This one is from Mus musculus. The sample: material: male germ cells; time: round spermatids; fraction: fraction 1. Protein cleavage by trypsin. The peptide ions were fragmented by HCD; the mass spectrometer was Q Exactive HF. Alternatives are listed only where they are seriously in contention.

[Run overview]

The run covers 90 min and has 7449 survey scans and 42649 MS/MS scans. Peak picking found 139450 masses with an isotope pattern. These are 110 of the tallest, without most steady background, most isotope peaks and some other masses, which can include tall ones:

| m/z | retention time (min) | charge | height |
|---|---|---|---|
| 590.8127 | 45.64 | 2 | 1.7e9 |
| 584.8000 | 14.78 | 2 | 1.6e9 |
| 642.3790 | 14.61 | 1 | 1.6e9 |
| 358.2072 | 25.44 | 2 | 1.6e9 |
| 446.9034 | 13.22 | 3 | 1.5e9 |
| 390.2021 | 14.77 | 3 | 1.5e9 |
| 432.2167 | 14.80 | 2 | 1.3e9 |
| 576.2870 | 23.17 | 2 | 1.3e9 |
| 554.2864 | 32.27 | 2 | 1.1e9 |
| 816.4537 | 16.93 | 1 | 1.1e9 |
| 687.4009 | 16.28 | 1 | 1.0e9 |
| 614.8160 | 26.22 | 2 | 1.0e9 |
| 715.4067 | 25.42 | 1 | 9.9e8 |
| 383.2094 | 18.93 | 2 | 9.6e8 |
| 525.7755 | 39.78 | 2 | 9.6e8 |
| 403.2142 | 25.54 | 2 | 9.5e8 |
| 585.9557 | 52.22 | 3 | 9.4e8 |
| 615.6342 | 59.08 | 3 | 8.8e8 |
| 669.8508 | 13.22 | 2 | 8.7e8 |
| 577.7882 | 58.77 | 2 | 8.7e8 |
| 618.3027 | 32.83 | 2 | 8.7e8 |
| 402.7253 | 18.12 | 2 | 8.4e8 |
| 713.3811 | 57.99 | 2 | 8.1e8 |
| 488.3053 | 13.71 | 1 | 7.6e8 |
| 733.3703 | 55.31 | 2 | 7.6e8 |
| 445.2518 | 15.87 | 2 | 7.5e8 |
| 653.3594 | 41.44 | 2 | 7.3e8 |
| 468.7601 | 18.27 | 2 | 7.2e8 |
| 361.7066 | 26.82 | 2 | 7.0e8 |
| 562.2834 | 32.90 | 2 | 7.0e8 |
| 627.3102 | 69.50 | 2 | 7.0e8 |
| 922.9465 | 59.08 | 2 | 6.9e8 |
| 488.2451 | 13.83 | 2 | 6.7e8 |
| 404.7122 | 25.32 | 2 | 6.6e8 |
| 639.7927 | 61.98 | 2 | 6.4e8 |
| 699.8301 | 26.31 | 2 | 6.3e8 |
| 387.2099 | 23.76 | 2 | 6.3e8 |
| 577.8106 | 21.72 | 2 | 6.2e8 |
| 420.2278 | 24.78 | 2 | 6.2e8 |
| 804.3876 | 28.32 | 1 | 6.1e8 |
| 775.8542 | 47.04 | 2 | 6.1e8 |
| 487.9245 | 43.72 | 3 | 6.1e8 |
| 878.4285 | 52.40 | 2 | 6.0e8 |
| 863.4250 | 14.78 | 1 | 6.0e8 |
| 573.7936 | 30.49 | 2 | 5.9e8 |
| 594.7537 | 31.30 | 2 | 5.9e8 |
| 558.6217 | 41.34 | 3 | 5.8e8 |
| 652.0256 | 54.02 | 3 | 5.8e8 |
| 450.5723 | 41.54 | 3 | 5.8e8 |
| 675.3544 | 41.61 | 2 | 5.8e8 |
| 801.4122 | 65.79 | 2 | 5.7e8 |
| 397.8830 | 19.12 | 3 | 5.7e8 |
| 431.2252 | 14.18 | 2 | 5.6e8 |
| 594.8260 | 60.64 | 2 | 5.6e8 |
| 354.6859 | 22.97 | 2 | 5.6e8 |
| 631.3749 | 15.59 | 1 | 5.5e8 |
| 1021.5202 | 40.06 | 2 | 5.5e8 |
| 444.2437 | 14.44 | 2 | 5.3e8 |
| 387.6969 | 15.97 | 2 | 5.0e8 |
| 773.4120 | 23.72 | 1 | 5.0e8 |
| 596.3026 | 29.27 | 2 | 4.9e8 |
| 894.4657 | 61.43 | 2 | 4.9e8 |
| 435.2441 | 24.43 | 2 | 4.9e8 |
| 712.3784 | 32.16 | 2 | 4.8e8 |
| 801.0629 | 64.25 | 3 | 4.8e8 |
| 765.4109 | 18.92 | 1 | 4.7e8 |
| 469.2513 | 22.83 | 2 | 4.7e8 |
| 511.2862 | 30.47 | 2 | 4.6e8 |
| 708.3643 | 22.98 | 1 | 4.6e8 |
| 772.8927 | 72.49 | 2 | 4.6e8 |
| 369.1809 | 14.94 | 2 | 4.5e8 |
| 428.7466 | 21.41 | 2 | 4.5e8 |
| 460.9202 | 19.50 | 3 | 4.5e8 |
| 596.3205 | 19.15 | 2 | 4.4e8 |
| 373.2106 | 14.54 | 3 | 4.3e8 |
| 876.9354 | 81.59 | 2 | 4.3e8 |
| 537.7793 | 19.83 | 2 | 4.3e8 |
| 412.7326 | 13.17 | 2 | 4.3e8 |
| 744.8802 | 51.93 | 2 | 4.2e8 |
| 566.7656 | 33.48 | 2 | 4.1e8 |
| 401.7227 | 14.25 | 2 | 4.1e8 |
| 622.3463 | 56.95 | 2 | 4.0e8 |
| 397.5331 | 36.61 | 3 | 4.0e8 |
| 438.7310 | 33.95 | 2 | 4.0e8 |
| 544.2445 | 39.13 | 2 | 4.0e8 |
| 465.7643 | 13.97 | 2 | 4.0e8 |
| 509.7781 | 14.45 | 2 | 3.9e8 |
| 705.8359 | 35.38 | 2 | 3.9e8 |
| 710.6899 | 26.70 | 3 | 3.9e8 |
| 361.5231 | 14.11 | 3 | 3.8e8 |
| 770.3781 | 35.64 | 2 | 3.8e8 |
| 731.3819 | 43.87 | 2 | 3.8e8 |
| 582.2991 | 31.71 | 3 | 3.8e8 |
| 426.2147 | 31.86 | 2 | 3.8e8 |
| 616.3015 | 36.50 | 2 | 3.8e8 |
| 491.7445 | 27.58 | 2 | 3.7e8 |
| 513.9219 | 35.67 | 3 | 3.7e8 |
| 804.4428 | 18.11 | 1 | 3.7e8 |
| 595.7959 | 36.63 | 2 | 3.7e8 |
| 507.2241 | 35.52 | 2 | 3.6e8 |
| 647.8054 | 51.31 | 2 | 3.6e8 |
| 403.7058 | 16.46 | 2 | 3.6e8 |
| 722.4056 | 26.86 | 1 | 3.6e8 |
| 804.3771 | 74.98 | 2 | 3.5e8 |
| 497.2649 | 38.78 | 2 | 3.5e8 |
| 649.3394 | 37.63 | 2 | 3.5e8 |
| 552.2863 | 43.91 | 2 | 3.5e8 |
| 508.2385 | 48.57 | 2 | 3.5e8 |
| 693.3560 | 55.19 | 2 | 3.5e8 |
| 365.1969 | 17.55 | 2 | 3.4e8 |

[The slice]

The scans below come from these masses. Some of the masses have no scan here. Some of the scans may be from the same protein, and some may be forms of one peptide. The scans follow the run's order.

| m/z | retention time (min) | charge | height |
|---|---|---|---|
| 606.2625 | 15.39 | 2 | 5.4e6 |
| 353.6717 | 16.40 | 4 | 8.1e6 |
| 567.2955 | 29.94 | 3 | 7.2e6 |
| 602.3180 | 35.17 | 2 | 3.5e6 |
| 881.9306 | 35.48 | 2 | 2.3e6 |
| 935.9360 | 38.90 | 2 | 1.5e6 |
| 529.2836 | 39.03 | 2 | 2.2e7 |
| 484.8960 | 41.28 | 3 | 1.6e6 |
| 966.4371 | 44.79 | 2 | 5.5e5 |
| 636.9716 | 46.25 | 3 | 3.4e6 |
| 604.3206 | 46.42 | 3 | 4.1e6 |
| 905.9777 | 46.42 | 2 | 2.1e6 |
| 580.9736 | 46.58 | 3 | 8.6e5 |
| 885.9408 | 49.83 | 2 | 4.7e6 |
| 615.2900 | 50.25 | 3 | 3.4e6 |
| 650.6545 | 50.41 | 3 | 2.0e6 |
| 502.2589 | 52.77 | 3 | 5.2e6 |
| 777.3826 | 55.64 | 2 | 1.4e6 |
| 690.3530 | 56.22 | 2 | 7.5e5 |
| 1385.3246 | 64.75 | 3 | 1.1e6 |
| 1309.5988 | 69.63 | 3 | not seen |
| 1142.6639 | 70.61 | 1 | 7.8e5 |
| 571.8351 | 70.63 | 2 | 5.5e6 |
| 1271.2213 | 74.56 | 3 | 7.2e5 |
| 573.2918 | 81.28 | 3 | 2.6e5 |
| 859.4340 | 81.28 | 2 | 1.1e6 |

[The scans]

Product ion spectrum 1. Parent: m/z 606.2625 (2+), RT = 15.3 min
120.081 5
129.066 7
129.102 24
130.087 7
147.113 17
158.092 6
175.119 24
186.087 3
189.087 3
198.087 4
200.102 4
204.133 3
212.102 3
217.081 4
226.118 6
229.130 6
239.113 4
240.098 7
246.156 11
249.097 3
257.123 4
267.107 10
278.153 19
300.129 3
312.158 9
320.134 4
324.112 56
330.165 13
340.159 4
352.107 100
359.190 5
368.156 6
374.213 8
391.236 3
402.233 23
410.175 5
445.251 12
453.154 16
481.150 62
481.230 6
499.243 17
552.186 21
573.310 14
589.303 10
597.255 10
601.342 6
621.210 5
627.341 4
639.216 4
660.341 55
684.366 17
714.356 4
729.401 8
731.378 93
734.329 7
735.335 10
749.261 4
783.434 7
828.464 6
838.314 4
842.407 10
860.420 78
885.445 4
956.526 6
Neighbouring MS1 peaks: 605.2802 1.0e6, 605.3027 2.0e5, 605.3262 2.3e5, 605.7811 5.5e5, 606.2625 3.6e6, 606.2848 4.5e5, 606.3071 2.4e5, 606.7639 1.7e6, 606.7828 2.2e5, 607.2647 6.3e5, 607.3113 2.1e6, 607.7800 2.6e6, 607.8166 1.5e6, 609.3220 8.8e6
Ions assigned: {"158.092": "y1-17", "175.119": "y1", "200.102": "int. QA", "229.130": "y2-17", "239.113": "int. HE-28", "246.156": "y2", "249.097": "int. HE-18", "267.107": "int. HE", "324.112": "a3", "352.107": "b3", "374.213": "y3", "445.251": "y4", "453.154": "a4", "481.150": "b4", "499.243": "y9^2+", "552.186": "b5", "573.310": "y5", "597.255": "p-18^2+", "621.210": "b6-18", "639.216": "b6", "660.341": "y6", "714.356": "y7-17", "731.378": "y7", "749.261": "b7-18", "838.314": "b8", "842.407": "y8-18", "860.420": "y8"}
Best candidate: C(pyrocam)AHEASQAQAR - 75%
Protein: Coiled-coil domain-containing protein 89 (Ccdc89, Q9DA73), if the peptide is right

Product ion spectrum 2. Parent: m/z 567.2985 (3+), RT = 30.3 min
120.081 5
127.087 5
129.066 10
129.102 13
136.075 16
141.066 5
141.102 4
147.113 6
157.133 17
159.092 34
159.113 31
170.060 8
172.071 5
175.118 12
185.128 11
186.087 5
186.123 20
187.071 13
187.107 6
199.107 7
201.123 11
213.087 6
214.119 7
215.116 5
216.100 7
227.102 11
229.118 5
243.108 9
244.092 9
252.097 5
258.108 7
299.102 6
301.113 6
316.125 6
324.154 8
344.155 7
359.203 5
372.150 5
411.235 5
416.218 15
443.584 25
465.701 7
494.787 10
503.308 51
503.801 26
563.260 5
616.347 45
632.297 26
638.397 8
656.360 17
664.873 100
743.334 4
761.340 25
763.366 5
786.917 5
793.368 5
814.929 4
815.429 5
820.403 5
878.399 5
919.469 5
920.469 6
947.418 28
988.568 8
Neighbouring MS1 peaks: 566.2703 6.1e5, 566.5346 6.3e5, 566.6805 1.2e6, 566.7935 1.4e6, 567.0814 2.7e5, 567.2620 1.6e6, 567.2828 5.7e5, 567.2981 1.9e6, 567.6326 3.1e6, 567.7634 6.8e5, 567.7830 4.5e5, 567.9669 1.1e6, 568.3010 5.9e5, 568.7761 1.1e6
Ions assigned: {"129.066": "b2", "172.071": "int. GGG", "175.118": "y1", "186.087": "b3", "243.108": "b4", "244.092": "int. GGE", "301.113": "int. GGGE", "324.154": "int. EPP", "344.155": "a5", "372.150": "b5", "494.787": "y10-17^2+", "616.347": "y12^2+", "638.397": "y6", "656.360": "y13-17^2+", "664.873": "y13^2+", "814.929": "y17^2+", "815.429": "y17^2+ isotope", "988.568": "y10-17"}
Best candidate: AGGGEPPEPGGRPVLGPR - 99%
Protein: Proteasome activator complex subunit 4 (Psme4, Q5SSW2)

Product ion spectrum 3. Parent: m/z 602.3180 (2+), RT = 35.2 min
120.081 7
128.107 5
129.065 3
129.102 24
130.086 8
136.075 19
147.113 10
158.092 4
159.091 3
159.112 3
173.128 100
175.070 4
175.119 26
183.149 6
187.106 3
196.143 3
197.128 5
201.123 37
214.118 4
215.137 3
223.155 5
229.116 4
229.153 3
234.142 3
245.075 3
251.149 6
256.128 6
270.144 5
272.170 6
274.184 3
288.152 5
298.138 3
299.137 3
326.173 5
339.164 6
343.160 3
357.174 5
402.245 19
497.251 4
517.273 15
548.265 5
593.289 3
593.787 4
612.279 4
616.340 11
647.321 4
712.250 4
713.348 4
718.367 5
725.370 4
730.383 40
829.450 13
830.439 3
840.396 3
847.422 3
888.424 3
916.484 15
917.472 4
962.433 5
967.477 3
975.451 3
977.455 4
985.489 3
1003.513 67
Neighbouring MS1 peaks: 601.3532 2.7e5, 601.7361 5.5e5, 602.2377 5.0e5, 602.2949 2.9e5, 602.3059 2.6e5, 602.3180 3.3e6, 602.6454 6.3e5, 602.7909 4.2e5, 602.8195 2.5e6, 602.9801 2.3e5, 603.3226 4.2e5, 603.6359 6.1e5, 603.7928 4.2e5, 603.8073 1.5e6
Ions assigned: {"158.092": "y1-17", "159.112": "int. SV-28", "173.128": "a2", "175.070": "int. SS", "175.119": "y1", "187.106": "int. SV", "201.123": "b2", "214.118": "int. VN", "270.144": "b3-18", "274.184": "y2", "288.152": "b3", "343.160": "int. VDQ", "357.174": "b4-18", "402.245": "y3", "517.273": "y4", "616.340": "y5", "730.383": "y6", "829.450": "y7", "916.484": "y8", "1003.513": "y9"}
Best candidate: SISSVNVDQVR - 99%
Protein: Centrosome and spindle pole associated protein 1 (Cspp1, B2RX88)

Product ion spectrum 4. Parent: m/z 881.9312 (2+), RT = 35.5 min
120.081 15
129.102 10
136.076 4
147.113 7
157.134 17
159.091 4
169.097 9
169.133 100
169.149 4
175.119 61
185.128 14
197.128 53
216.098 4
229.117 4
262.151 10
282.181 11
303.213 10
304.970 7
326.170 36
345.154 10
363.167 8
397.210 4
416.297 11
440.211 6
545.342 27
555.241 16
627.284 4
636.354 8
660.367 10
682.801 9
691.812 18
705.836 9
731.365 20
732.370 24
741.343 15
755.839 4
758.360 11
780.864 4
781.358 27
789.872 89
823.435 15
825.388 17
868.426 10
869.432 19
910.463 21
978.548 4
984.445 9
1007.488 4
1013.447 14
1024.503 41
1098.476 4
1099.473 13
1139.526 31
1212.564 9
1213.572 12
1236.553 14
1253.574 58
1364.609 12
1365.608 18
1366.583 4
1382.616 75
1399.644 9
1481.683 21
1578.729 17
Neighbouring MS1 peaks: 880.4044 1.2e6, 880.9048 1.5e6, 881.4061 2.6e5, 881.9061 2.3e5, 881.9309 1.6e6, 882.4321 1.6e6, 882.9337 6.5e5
Ions assigned: {"136.076": "Imm-Y", "157.134": "a2", "169.097": "int. AP", "169.133": "int. PV-28", "175.119": "y1", "185.128": "b2", "197.128": "int. PV", "229.117": "int. VE", "282.181": "b3", "303.213": "y2", "326.170": "int. PVE", "397.210": "int. APVE", "416.297": "y3", "440.211": "int. PVEN", "545.342": "y4", "555.241": "int. PVEND", "627.284": "y10^2+", "660.367": "y5", "682.801": "y11-18^2+", "691.812": "y11^2+", "741.343": "y12^2+", "780.864": "y13-18^2+", "781.358": "y13-17^2+", "789.872": "y13^2+", "823.435": "y6", "825.388": "y14^2+", "910.463": "y7", "1024.503": "y8", "1139.526": "y9", "1236.553": "y10-17", "1253.574": "y10", "1364.609": "y11-18", "1365.608": "y11-18 isotope", "1382.616": "y11", "1481.683": "y12", "1578.729": "y13"}
Best candidate: IAPVENDNSYDELKR - 99%
Protein: Proteasome activator complex subunit 4 (Psme4, Q5SSW2)
Looks chimeric with: FSQWLDDHPSEKDR/2 at m/z 880.40, with b3 363.167, y6 731.365, y7 868.426, y9 1098.476

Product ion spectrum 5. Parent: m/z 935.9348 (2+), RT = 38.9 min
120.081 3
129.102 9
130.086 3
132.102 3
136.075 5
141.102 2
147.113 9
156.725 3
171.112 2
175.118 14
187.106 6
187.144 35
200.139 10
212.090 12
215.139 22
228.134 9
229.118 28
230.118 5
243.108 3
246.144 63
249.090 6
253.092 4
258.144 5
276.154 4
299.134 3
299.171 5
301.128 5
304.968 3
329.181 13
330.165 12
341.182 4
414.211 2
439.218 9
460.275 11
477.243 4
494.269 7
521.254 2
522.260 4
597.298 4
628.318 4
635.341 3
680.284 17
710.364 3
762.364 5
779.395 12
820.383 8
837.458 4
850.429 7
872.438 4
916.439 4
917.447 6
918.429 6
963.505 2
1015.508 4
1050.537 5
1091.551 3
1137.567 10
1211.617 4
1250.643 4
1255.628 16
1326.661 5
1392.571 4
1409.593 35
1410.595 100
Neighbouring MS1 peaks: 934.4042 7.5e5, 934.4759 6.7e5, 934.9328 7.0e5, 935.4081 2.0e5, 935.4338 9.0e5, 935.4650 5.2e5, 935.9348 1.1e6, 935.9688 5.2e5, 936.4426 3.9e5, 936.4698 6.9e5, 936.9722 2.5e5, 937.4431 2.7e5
Ions assigned: {"129.102": "y1-18", "130.086": "y1-17", "147.113": "y1", "200.139": "y2-18", "228.134": "int. GVA", "249.090": "b2", "258.144": "int. SLG", "329.181": "int. QLS", "635.341": "y7", "850.429": "y10", "963.505": "y11", "1050.537": "y12", "1137.567": "y13", "1250.643": "y14", "1392.571": "b14-18", "1410.595": "b14"}
Best candidate: TM(ox)EDQLSSLGTGSSSGVAK - 99%
Protein: E2F-associated phosphoprotein (Eapp, Q5BU09)

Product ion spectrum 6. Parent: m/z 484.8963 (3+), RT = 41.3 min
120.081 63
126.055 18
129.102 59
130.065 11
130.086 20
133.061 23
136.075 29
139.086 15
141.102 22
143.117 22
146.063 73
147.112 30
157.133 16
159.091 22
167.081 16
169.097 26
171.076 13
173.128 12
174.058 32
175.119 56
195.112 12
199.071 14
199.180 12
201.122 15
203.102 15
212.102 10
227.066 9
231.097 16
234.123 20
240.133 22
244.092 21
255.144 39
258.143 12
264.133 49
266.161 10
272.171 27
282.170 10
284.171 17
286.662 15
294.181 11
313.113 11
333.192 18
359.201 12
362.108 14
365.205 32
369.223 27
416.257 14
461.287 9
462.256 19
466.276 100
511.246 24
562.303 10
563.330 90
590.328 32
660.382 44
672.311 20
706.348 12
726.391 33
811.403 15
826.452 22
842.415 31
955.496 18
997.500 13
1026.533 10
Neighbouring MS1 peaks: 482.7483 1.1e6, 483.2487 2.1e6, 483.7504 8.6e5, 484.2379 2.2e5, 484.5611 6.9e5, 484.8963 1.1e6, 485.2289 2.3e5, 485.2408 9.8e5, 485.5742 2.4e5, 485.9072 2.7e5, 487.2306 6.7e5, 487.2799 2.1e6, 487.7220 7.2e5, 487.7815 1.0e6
Ions assigned: none made
Best candidate: unidentified

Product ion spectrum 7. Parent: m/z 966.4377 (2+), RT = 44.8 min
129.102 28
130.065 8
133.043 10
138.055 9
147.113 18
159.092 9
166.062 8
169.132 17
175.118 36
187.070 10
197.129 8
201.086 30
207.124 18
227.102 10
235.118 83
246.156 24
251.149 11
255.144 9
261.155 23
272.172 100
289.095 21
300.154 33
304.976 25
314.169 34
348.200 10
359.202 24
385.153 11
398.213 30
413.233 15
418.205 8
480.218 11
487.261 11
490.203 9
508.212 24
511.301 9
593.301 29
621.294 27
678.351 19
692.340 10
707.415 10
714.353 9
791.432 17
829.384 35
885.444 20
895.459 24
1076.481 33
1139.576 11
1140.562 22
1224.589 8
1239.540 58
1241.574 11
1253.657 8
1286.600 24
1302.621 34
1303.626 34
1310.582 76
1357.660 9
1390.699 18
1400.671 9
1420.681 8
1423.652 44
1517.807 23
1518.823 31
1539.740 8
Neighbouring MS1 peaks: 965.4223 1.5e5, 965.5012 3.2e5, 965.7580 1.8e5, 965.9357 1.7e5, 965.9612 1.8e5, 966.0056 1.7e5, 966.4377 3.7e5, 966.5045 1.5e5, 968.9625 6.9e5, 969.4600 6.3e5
Ions assigned: {"133.043": "Imm-C(cam)", "246.156": "y2", "348.200": "int. PHL", "418.205": "y4", "480.218": "a5", "490.203": "b5-18", "508.212": "b5", "593.301": "a6", "621.294": "b6", "692.340": "b7", "829.384": "y14^2+", "1076.481": "y9", "1239.540": "y10", "1310.582": "y11", "1423.652": "y12"}
Best candidate: GSEPHLAYC(cam)LQQEGDRA selected as M+1 - 90%
Protein: Sphingomyelin phosphodiesterase 2 (Smpd2, O70572)

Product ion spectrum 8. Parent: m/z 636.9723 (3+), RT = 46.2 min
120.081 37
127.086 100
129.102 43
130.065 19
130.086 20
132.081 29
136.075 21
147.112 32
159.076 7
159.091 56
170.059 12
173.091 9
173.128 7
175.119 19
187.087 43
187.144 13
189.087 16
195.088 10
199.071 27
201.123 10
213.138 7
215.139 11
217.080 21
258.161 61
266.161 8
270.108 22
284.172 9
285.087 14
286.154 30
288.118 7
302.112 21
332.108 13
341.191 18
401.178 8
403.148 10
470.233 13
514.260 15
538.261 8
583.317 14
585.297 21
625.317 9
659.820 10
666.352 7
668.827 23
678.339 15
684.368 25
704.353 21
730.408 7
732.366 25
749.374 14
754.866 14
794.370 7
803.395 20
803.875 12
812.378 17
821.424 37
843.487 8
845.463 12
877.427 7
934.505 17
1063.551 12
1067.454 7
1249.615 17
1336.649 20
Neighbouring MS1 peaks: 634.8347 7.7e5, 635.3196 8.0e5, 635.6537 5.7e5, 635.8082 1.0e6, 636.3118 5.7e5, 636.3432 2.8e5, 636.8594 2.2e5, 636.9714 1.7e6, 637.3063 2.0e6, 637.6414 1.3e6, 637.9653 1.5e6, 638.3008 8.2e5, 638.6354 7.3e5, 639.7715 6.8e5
Ions assigned: {"129.102": "y1-18", "130.086": "y1-17", "147.112": "y1", "159.076": "int. AS", "159.091": "Imm-W", "173.091": "int. TA", "187.144": "int. TL-28", "189.087": "int. DT-28", "195.088": "int. GH", "199.071": "int. DT-18", "215.139": "int. TL", "217.080": "int. DT", "258.161": "a2", "266.161": "y2-18", "270.108": "int. DTA-18", "284.172": "y2", "286.154": "b2", "288.118": "int. DTA", "302.112": "int. WD", "341.191": "y3", "401.178": "b3", "470.233": "y4", "583.317": "y5", "625.317": "y11^2+", "659.820": "y12-18^2+", "666.352": "y6-18", "668.827": "y12^2+", "684.368": "y6", "704.353": "y13^2+", "754.866": "y14^2+", "803.875": "y15-17^2+", "812.378": "y15^2+", "821.424": "y7", "934.505": "y8", "1063.551": "y9", "1249.615": "y11", "1336.649": "y12"}
Best candidate: VWDTASGEELHTLEGHK - 99%
Protein: Dynein assembly factor with WD repeat domains 1 (Daw1, D3Z7A5)

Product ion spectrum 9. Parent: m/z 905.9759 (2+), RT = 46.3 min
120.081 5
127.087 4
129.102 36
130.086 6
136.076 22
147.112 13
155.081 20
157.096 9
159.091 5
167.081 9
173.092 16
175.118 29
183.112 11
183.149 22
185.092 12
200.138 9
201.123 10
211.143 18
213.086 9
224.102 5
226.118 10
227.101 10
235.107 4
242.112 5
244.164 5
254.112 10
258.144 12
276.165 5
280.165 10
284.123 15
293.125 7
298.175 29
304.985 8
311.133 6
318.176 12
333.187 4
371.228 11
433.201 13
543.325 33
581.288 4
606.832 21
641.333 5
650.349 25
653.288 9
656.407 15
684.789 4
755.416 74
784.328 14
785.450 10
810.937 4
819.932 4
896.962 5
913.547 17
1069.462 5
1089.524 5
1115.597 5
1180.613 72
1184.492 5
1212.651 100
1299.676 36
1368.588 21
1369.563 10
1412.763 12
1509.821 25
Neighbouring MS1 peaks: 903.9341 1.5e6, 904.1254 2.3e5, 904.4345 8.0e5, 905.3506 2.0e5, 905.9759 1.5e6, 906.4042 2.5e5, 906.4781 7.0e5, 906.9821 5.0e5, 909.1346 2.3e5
Ions assigned: {"155.081": "b2-18", "157.096": "int. SP-28", "167.081": "int. SP-18", "173.092": "b2", "175.118": "y1", "183.112": "int. LS-18", "183.149": "int. PL-28", "185.092": "int. SP", "201.123": "int. LS", "211.143": "int. PL", "227.101": "int. EP", "258.144": "int. KE", "280.165": "int. PLS-18", "284.123": "b3-18", "298.175": "int. PLS", "333.187": "y3", "371.228": "int. KEL", "543.325": "y5", "581.288": "b6-18", "606.832": "y11^2+", "641.333": "y12-18^2+", "650.349": "y12^2+", "656.407": "y6", "755.416": "y14^2+", "785.450": "y7", "810.937": "y15-18^2+", "819.932": "y15^2+", "896.962": "p-18^2+", "913.547": "y8", "1115.597": "y10", "1212.651": "y11", "1299.676": "y12", "1412.763": "y13", "1509.821": "y14"}
Best candidate: ATEPLSPSDKELPLASR - 99%
Protein: ATP-dependent RNA helicase SUPV3L1, mitochondrial (Supv3l1, Q80YD1)

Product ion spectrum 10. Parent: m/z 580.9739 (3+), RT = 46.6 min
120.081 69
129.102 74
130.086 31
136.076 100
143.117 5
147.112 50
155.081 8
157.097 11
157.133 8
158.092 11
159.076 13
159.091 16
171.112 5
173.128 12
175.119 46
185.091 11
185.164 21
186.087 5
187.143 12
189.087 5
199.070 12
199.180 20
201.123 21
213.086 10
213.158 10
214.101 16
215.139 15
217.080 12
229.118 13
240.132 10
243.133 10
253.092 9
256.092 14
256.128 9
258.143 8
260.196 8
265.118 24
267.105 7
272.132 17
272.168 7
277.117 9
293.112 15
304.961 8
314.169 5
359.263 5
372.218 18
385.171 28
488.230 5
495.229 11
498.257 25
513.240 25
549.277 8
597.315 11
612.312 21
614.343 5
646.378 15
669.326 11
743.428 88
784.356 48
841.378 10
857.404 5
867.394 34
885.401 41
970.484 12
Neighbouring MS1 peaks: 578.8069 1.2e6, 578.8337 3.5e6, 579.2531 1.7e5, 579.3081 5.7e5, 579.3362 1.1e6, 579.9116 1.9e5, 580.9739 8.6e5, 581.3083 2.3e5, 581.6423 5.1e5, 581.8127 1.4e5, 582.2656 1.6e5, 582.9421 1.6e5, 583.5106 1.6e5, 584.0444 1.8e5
Ions assigned: {"129.102": "y1-18", "130.086": "y1-17", "147.112": "y1", "256.128": "int. PSA", "272.132": "b2", "314.169": "int. AEL", "359.263": "y3", "372.218": "y7^2+", "385.171": "int. PSAE", "495.229": "b5-18", "498.257": "int. PSAEL", "513.240": "b5", "612.312": "b6", "646.378": "y6", "669.326": "b7", "743.428": "y7", "784.356": "b8", "857.404": "a9", "867.394": "b9-18", "885.401": "b9"}
Best candidate: RDPGSVGDTIPSAELVK - 99%
Protein: Proteasome activator complex subunit 4 (Psme4, Q5SSW2)

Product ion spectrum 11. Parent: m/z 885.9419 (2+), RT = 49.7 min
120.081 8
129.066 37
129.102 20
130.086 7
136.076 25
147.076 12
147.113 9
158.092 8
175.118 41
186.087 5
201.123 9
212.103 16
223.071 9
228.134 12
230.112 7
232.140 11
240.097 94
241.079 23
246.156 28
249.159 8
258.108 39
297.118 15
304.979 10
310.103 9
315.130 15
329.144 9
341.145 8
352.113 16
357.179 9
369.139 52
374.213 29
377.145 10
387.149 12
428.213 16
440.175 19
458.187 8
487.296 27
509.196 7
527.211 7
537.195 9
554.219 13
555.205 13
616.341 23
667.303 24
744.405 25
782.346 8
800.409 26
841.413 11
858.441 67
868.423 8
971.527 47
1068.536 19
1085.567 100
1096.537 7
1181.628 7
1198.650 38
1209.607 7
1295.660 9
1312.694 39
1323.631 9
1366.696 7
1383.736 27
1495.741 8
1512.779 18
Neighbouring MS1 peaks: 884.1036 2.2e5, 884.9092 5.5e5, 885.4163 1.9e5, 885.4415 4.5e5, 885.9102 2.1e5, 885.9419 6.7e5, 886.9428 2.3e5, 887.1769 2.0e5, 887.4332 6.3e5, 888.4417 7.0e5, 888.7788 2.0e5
Ions assigned: {"158.092": "y1-17", "175.118": "y1", "186.087": "int. AN", "228.134": "int. NL", "230.112": "a2", "240.097": "b2-18", "241.079": "b2-17", "246.156": "y2", "258.108": "b2", "297.118": "int. EAN-18", "315.130": "int. EAN", "329.144": "int. QEA", "369.139": "b3-18", "374.213": "y3", "387.149": "b3", "428.213": "int. EANL", "440.175": "b4-18", "458.187": "b4", "487.296": "y4", "554.219": "b5-18", "555.205": "b5-17", "616.341": "y5", "667.303": "b6-18", "744.405": "y6", "841.413": "y7-17", "858.441": "y7", "971.527": "y8", "1068.536": "y9-17", "1085.567": "y9", "1181.628": "y10-17", "1198.650": "y10", "1295.660": "y11-17", "1312.694": "y11", "1366.696": "y12-17", "1383.736": "y12", "1495.741": "y13-17", "1512.779": "y13"}
Best candidate: EQEANLNLNQELQAR selected as M+1 - 99%
Protein: Coiled-coil domain-containing protein 89 (Ccdc89, Q9DA73)

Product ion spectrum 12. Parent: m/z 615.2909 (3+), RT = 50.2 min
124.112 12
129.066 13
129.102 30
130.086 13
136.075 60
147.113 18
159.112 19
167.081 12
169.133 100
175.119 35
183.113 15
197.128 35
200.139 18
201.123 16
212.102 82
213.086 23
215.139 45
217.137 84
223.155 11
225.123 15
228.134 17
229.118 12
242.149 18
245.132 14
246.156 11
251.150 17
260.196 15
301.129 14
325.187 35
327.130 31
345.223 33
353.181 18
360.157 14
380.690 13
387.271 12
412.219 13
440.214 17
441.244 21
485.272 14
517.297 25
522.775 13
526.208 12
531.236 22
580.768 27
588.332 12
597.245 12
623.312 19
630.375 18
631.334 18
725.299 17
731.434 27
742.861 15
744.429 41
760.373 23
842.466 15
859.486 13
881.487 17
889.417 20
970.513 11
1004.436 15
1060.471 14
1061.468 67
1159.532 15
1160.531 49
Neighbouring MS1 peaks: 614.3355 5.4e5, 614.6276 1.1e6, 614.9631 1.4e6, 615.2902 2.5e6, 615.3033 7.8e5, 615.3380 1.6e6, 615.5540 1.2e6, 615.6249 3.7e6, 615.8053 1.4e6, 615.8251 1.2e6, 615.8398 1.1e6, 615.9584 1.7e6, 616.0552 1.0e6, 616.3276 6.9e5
Ions assigned: none made
Best candidate: unknown
A peptide near this m/z would explain some peaks: HIDC(cam)AQVYQNEKEVGVALQEK/4 at m/z 615.30, with y1 147.113, b2 251.150, y4 517.297, b4 526.208, y5 588.332, b5 597.245, b6 725.299, y7 744.429

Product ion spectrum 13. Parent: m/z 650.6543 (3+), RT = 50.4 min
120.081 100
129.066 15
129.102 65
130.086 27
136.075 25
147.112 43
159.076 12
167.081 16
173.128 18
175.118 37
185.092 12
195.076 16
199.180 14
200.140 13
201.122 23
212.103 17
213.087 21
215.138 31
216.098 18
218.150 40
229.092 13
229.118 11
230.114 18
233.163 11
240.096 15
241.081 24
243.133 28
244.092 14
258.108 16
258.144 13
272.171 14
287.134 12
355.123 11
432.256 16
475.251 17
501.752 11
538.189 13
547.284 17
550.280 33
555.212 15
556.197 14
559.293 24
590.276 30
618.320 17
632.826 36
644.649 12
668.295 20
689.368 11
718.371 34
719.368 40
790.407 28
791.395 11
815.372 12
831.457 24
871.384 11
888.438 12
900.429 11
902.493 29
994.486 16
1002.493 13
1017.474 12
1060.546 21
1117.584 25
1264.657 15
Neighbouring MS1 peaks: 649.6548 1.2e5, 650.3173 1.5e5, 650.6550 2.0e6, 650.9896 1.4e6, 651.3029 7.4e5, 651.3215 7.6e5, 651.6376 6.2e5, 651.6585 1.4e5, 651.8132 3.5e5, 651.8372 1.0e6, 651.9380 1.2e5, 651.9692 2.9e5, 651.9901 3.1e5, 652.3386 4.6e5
Ions assigned: {"120.081": "Imm-F", "129.102": "y1-18", "130.086": "y1-17", "147.112": "y1", "200.140": "y2-18", "201.122": "y2-17", "216.098": "int. SQ", "218.150": "y2", "229.092": "int. NN", "230.114": "a2", "240.096": "b2-18", "241.081": "b2-17", "244.092": "int. EN", "258.108": "b2", "287.134": "int. SQA", "355.123": "b3-17", "475.251": "y4", "555.212": "b5-18", "556.197": "b5-17", "559.293": "y10^2+", "590.276": "y5", "632.826": "y11^2+", "644.649": "p-18^3+", "668.295": "b6-18", "689.368": "y12^2+", "718.371": "y6", "815.372": "b7-18", "831.457": "y7", "902.493": "y8", "1117.584": "y10", "1264.657": "y11"}
Best candidate: QENNSLFSQALKDQEAK - 99%
Protein: Coiled-coil domain-containing protein 89 (Ccdc89, Q9DA73)
Looks chimeric with: SSQEAPSAEAGFATADLSGR/3 at m/z 651.30, with y1 175.118, y4 432.256, y5 547.284, y6 618.320, y7 719.368, y8 790.407, y10 994.486

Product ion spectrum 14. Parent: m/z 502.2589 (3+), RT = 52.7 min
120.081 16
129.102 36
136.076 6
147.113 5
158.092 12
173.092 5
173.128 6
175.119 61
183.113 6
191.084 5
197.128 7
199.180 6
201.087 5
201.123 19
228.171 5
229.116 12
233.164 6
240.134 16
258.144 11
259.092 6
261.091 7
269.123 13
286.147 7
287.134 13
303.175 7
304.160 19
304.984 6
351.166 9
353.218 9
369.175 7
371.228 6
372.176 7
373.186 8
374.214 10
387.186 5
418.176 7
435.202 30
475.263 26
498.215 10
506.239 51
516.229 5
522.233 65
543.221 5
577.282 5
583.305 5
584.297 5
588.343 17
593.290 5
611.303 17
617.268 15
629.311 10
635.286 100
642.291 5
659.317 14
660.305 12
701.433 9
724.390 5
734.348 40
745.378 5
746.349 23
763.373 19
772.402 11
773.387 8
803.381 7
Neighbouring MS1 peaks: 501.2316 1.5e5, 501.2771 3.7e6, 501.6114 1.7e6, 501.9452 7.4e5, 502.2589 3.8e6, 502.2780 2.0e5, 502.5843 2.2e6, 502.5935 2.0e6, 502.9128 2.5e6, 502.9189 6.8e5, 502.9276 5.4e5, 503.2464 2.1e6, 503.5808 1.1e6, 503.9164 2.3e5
Ions assigned: {"158.092": "y1-17", "175.119": "y1", "240.134": "b2-18", "258.144": "b2", "286.147": "y2-18", "287.134": "y2-17", "304.160": "y2", "369.175": "b3-18", "372.176": "int. EEL", "373.186": "y6-18^2+", "387.186": "b3", "418.176": "y3-17", "435.202": "y3", "498.215": "b4-18", "516.229": "b4", "522.233": "y4", "611.303": "b5-18", "629.311": "b5", "724.390": "b6-18", "746.349": "y6-17", "763.373": "y6"}
Best candidate: EKEELLQLSMER - 99%
Protein: Coiled-coil domain-containing protein 89 (Ccdc89, Q9DA73)

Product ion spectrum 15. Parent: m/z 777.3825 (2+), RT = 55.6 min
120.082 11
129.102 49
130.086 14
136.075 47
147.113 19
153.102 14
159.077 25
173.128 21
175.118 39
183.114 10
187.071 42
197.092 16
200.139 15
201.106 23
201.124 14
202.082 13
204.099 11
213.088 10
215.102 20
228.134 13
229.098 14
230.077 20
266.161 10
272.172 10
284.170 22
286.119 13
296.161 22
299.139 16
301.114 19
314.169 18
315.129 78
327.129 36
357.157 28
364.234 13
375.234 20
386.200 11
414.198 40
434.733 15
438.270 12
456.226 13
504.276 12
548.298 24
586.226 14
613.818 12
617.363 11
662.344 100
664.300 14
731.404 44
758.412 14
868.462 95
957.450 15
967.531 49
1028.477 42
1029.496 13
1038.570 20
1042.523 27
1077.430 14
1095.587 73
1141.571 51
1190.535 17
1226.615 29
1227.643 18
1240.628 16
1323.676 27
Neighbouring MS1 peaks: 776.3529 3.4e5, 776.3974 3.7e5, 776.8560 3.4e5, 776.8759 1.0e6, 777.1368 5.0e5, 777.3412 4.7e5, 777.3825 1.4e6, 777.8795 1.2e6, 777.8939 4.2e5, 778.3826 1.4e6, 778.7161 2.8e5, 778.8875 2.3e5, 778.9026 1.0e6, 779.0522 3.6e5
Ions assigned: {"173.128": "int. SL-28", "175.118": "y1", "183.114": "int. SL-18", "200.139": "int. NI-28", "201.106": "int. PM-28", "201.124": "int. SL", "202.082": "a2", "213.088": "int. DP", "228.134": "int. NI", "229.098": "int. PM", "230.077": "b2", "286.119": "int. PMG", "327.129": "b3", "357.157": "int. PMGA", "375.234": "y3", "434.733": "y7^2+", "456.226": "int. PMGAV", "504.276": "y4", "548.298": "y10^2+", "586.226": "b6", "613.818": "y11^2+", "617.363": "y5", "662.344": "y12^2+", "731.404": "y6", "868.462": "y7", "967.531": "y8", "1038.570": "y9", "1095.587": "y10", "1323.676": "y12"}
Best candidate: NDPMGAVHNIESLR selected as M+1 - 90%
Protein: Mitochondrial chaperone BCS1 (Bcs1l, Q9CZP5)

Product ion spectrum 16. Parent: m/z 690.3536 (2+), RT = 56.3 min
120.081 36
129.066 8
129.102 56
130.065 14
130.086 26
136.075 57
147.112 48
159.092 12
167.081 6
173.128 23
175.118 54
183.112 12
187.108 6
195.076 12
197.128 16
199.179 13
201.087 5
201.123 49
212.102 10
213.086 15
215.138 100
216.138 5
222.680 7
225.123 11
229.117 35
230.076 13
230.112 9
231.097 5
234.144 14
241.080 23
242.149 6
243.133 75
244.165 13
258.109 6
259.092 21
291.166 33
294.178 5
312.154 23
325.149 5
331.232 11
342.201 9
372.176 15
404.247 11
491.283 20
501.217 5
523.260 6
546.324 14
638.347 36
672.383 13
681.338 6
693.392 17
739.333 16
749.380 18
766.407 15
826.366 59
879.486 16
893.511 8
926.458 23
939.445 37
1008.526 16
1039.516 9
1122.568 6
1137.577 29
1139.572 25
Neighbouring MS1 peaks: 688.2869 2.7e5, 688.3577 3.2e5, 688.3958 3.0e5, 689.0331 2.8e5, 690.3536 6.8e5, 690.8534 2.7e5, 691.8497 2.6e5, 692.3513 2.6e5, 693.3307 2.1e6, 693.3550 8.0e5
Ions assigned: {"120.081": "Imm-F", "129.102": "y1-18", "130.086": "y1-17", "147.112": "y1", "230.112": "a2", "241.080": "b2-17", "258.109": "b2", "331.232": "y3", "546.324": "y5", "681.338": "p-17^2+", "693.392": "y6", "893.511": "y8"}
Best candidate: QENNSLFSQALK selected as M+1 - 60%; or QENN(deam)SLFSQALK - 20%
Protein: Coiled-coil domain-containing protein 89 (Ccdc89, Q9DA73), if the peptide is right

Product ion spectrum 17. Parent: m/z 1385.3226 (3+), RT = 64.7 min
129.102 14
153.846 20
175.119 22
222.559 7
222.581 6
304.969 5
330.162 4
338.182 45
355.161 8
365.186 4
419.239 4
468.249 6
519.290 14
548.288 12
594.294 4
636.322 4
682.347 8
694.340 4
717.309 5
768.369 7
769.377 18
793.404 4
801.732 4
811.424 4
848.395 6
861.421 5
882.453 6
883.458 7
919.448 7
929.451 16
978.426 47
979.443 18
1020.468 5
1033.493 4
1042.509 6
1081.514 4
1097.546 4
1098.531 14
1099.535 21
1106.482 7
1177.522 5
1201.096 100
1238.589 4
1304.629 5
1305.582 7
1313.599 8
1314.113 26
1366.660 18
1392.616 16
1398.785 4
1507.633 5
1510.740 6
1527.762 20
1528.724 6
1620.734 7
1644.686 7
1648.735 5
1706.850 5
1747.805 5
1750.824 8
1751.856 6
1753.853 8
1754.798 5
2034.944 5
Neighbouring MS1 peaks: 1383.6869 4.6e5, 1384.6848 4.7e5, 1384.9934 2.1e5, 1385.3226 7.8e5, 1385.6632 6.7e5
Ions assigned: {"175.119": "y1", "338.182": "y2", "355.161": "int. PEQ", "468.249": "b4-18", "929.451": "b8", "978.426": "y8", "1097.546": "b10-18", "1098.531": "b10-17", "1099.535": "b10-17 isotope", "1106.482": "y9", "1177.522": "y10", "1305.582": "y11", "1313.599": "y23^2+", "1392.616": "y12", "1507.633": "y13", "1510.740": "b15-17", "1527.762": "b15", "1644.686": "y14", "1753.853": "b17"}
Best candidate: VKEENSEISVNAGGIPEQIQSLSVHDSQAQPNANEDYR selected as M+1 - 85%
Protein: STE20/SPS1-related proline-alanine-rich protein kinase (Stk39, Q9Z1W9)

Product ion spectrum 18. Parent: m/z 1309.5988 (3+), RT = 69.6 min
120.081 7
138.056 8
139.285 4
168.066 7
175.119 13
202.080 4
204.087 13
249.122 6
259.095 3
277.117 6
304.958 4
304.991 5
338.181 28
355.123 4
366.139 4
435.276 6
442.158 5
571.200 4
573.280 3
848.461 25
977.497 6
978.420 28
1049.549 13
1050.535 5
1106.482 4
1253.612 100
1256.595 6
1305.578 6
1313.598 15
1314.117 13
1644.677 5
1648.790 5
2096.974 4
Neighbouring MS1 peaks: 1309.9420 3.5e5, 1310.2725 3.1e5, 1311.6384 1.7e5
Ions assigned: {"175.119": "y1", "259.095": "b2", "338.181": "y2", "355.123": "b3-18", "442.158": "b4-18", "571.200": "b5-18", "978.420": "y8", "1106.482": "y9", "1256.595": "y22-17^2+", "1305.578": "y11", "1313.598": "y23^2+", "1644.677": "y14", "2096.974": "b20"}
Best candidate: EENSEISVN(deam)AGGIPEQIQSLSVHDSQAQPNANEDYR - 50%; or EENSEISVNAGGIPEQIQSLSVHDSQAQPNANEDYR selected as M+1 - 30%
Protein: STE20/SPS1-related proline-alanine-rich protein kinase (Stk39, Q9Z1W9), if the peptide is right

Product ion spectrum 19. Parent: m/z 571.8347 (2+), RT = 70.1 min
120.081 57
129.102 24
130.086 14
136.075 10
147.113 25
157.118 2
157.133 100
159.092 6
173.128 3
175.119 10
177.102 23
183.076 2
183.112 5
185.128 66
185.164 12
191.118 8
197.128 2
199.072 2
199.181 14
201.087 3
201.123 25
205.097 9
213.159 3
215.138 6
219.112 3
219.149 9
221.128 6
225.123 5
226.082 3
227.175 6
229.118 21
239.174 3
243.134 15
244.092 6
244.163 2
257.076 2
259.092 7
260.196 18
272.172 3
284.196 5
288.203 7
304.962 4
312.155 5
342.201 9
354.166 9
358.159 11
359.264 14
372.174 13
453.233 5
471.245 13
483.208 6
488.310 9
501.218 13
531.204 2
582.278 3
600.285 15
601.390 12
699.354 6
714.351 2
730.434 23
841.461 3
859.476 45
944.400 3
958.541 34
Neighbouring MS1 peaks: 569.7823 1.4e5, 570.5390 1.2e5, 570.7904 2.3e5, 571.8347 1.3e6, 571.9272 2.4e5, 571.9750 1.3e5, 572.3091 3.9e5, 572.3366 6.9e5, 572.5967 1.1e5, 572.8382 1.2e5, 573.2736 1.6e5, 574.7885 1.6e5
Ions assigned: {"129.102": "y1-18", "130.086": "y1-17", "147.113": "y1", "157.133": "a2", "185.128": "b2", "185.164": "int. LV-28", "201.123": "int. VE-28", "213.159": "int. LV", "215.138": "int. EL-28", "225.123": "int. EL-18", "229.118": "int. VE", "243.134": "int. EL", "259.092": "int. EE", "260.196": "y2", "284.196": "b3", "342.201": "int. LVE", "354.166": "int. EEL-18", "358.159": "int. VEE", "359.264": "y3", "372.174": "int. EEL", "471.245": "int. LVEE", "488.310": "y4", "501.218": "int. EELE", "601.390": "y5", "730.434": "y6", "841.461": "y7-18", "859.476": "y7", "958.541": "y8"}
Best candidate: ALVEELEVLK - 99%
Protein: Coiled-coil domain-containing protein 89 (Ccdc89, Q9DA73)

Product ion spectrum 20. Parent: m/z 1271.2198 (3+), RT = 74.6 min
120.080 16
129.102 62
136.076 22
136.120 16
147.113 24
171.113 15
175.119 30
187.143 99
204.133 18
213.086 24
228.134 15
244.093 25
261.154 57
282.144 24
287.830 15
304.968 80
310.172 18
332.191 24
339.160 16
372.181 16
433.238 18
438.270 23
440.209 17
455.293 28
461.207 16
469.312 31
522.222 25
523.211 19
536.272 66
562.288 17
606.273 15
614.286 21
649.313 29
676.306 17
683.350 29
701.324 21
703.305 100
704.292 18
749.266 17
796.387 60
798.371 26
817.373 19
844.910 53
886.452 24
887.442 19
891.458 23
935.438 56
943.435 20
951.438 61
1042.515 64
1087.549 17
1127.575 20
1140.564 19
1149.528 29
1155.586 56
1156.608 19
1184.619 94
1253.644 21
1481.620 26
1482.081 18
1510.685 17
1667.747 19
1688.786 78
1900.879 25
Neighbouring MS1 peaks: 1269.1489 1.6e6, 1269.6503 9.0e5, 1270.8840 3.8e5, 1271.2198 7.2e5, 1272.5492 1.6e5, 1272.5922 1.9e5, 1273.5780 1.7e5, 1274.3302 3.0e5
Ions assigned: {"120.080": "Imm-F", "129.102": "y1-18", "136.076": "Imm-Y", "147.113": "y1", "228.134": "int. GLG", "261.154": "y2", "282.144": "b3-18", "339.160": "b4-18", "372.181": "y3-17", "683.350": "y5", "703.305": "b7-18", "704.292": "b7-17", "796.387": "y13^2+", "798.371": "y6", "817.373": "b8-17", "844.910": "y14^2+", "935.438": "y7", "1149.528": "y9", "1688.786": "y14", "1900.879": "y16"}
Best candidate: EGLGSNYLGGC(cam)SPTEEEEPDPTNLNVDHDFFQNK selected as M+2 - 90%
Protein: FAD-dependent oxidoreductase domain-containing protein 1 (Foxred1, Q3TQB2)

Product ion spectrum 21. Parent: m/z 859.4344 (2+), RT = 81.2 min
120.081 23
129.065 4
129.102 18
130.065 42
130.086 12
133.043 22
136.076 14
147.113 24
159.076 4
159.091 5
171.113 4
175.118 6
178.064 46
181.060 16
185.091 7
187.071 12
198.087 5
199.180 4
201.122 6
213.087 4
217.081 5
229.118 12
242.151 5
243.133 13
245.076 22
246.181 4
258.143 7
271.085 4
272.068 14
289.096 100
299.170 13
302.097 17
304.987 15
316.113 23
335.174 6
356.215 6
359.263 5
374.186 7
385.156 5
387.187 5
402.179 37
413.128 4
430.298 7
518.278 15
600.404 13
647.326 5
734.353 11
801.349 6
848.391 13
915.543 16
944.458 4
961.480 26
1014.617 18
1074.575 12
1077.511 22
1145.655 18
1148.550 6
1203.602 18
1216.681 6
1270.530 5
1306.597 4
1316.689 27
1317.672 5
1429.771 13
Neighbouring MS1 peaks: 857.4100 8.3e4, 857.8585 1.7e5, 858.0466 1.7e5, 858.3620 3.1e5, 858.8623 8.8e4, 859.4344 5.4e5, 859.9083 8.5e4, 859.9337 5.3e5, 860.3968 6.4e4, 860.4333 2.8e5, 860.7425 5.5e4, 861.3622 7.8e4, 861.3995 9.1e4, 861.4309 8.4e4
Ions assigned: {"129.102": "y1-18", "130.086": "y1-17", "133.043": "a1", "147.113": "y1", "217.081": "int. SE", "242.151": "int. QI", "243.133": "int. LE", "258.143": "y2-18", "271.085": "b2-18", "272.068": "b2-17", "289.096": "b2", "356.215": "int. ILE", "374.186": "a3", "385.156": "b3-17", "387.187": "y3-18", "402.179": "b3", "518.278": "y4", "647.326": "y5", "734.353": "y6", "848.391": "y7", "944.458": "y8-17", "961.480": "y8", "1074.575": "y9", "1203.602": "y10", "1316.689": "y11", "1429.771": "y12"}
Best candidate: C(cam)QILELLNSELEEK - 99%
Protein: Coiled-coil domain-containing protein 89 (Ccdc89, Q9DA73)

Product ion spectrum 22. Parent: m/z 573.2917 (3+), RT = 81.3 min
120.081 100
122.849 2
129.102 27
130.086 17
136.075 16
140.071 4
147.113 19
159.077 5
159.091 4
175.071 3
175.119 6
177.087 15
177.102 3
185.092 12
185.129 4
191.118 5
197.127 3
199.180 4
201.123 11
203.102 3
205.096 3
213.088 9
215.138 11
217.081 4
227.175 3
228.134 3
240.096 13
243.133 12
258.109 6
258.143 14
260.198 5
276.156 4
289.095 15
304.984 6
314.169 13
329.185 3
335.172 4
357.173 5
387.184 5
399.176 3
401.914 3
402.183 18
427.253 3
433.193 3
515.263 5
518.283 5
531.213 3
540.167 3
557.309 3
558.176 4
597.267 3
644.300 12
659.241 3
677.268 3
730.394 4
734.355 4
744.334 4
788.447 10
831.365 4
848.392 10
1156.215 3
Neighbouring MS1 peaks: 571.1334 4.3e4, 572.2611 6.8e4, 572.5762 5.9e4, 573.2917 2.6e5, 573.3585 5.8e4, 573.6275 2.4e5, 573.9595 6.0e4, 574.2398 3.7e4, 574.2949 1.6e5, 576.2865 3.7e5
The same neutral mass as scan 21, in a different charge state and at about the same time. Shared peaks include scan 21's b2, b3, y1, y4, y6 and y7.
Ions assigned: {"129.102": "y1-18", "130.086": "y1-17", "147.113": "y1", "203.102": "y3^2+", "258.143": "y2-18", "276.156": "y2", "289.095": "b2", "387.184": "y3-18", "402.183": "b3", "515.263": "b4", "518.283": "y4", "644.300": "b5", "734.355": "y6", "831.365": "y7-17", "848.392": "y7"}
Best candidate: C(cam)QILELLNSELEEK - 99%
Protein: Coiled-coil domain-containing protein 89 (Ccdc89, Q9DA73)

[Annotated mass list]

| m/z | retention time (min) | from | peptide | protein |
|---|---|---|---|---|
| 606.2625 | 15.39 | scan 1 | C(pyrocam)AHEASQAQAR (uncertain) | Ccdc89, if the peptide is right |
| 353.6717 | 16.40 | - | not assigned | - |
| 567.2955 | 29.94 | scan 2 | AGGGEPPEPGGRPVLGPR | Psme4 |
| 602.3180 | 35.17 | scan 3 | SISSVNVDQVR | Cspp1 |
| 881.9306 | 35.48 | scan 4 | IAPVENDNSYDELKR | Psme4 |
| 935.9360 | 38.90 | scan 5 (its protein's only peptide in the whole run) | TM(ox)EDQLSSLGTGSSSGVAK | Eapp (rests on one peptide) |
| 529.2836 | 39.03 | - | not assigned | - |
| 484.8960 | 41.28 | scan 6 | not assigned | - |
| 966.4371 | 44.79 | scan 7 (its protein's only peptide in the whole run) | GSEPHLAYC(cam)LQQEGDRA selected as M+1 | Smpd2 (rests on one peptide) |
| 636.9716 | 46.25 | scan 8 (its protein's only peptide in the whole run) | VWDTASGEELHTLEGHK | Daw1 (rests on one peptide) |
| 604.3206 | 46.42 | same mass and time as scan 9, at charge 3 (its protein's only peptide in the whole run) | ATEPLSPSDKELPLASR | Supv3l1 (rests on one peptide) |
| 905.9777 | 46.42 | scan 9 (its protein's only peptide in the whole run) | ATEPLSPSDKELPLASR | Supv3l1 (rests on one peptide) |
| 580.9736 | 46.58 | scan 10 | RDPGSVGDTIPSAELVK | Psme4 |
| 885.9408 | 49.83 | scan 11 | EQEANLNLNQELQAR selected as M+1 | Ccdc89 |
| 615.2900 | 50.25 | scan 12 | not assigned | - |
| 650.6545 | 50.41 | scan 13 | QENNSLFSQALKDQEAK | Ccdc89 |
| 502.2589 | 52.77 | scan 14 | EKEELLQLSMER | Ccdc89 |
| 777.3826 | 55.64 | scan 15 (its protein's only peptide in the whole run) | NDPMGAVHNIESLR selected as M+1 | Bcs1l (rests on one peptide) |
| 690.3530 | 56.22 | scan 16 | QENNSLFSQALK selected as M+1 (uncertain) | Ccdc89, if the peptide is right |
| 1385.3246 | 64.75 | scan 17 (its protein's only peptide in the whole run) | VKEENSEISVNAGGIPEQIQSLSVHDSQAQPNANEDYR selected as M+1 | Stk39 (rests on one peptide) |
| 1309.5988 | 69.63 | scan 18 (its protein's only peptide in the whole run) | EENSEISVN(deam)AGGIPEQIQSLSVHDSQAQPNANEDYR (uncertain) | Stk39, if the peptide is right (rests on one peptide) |
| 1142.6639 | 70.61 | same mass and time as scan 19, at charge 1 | ALVEELEVLK | Ccdc89 |
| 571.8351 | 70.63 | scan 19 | ALVEELEVLK | Ccdc89 |
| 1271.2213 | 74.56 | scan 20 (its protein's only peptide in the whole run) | EGLGSNYLGGC(cam)SPTEEEEPDPTNLNVDHDFFQNK selected as M+2 | Foxred1 (rests on one peptide) |
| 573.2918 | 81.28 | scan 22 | C(cam)QILELLNSELEEK | Ccdc89 |
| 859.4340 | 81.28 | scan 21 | C(cam)QILELLNSELEEK | Ccdc89 |

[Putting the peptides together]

- Scans 2, 4 and 10: 3 peptides of Proteasome activator complex subunit 4 (Psme4, Q5SSW2). These scans cover residues 7-24, 1606-1620 and 1742-1758 of its 1843 residues.
- Scans 11, 13, 14, 19, 21 and 22: 5 peptides of Coiled-coil domain-containing protein 89 (Ccdc89, Q9DA73). These scans cover residues 87-100, 155-171, 181-190, 246-260 and 267-278 of its 370 residues. Scans 1 and 16 may belong here too.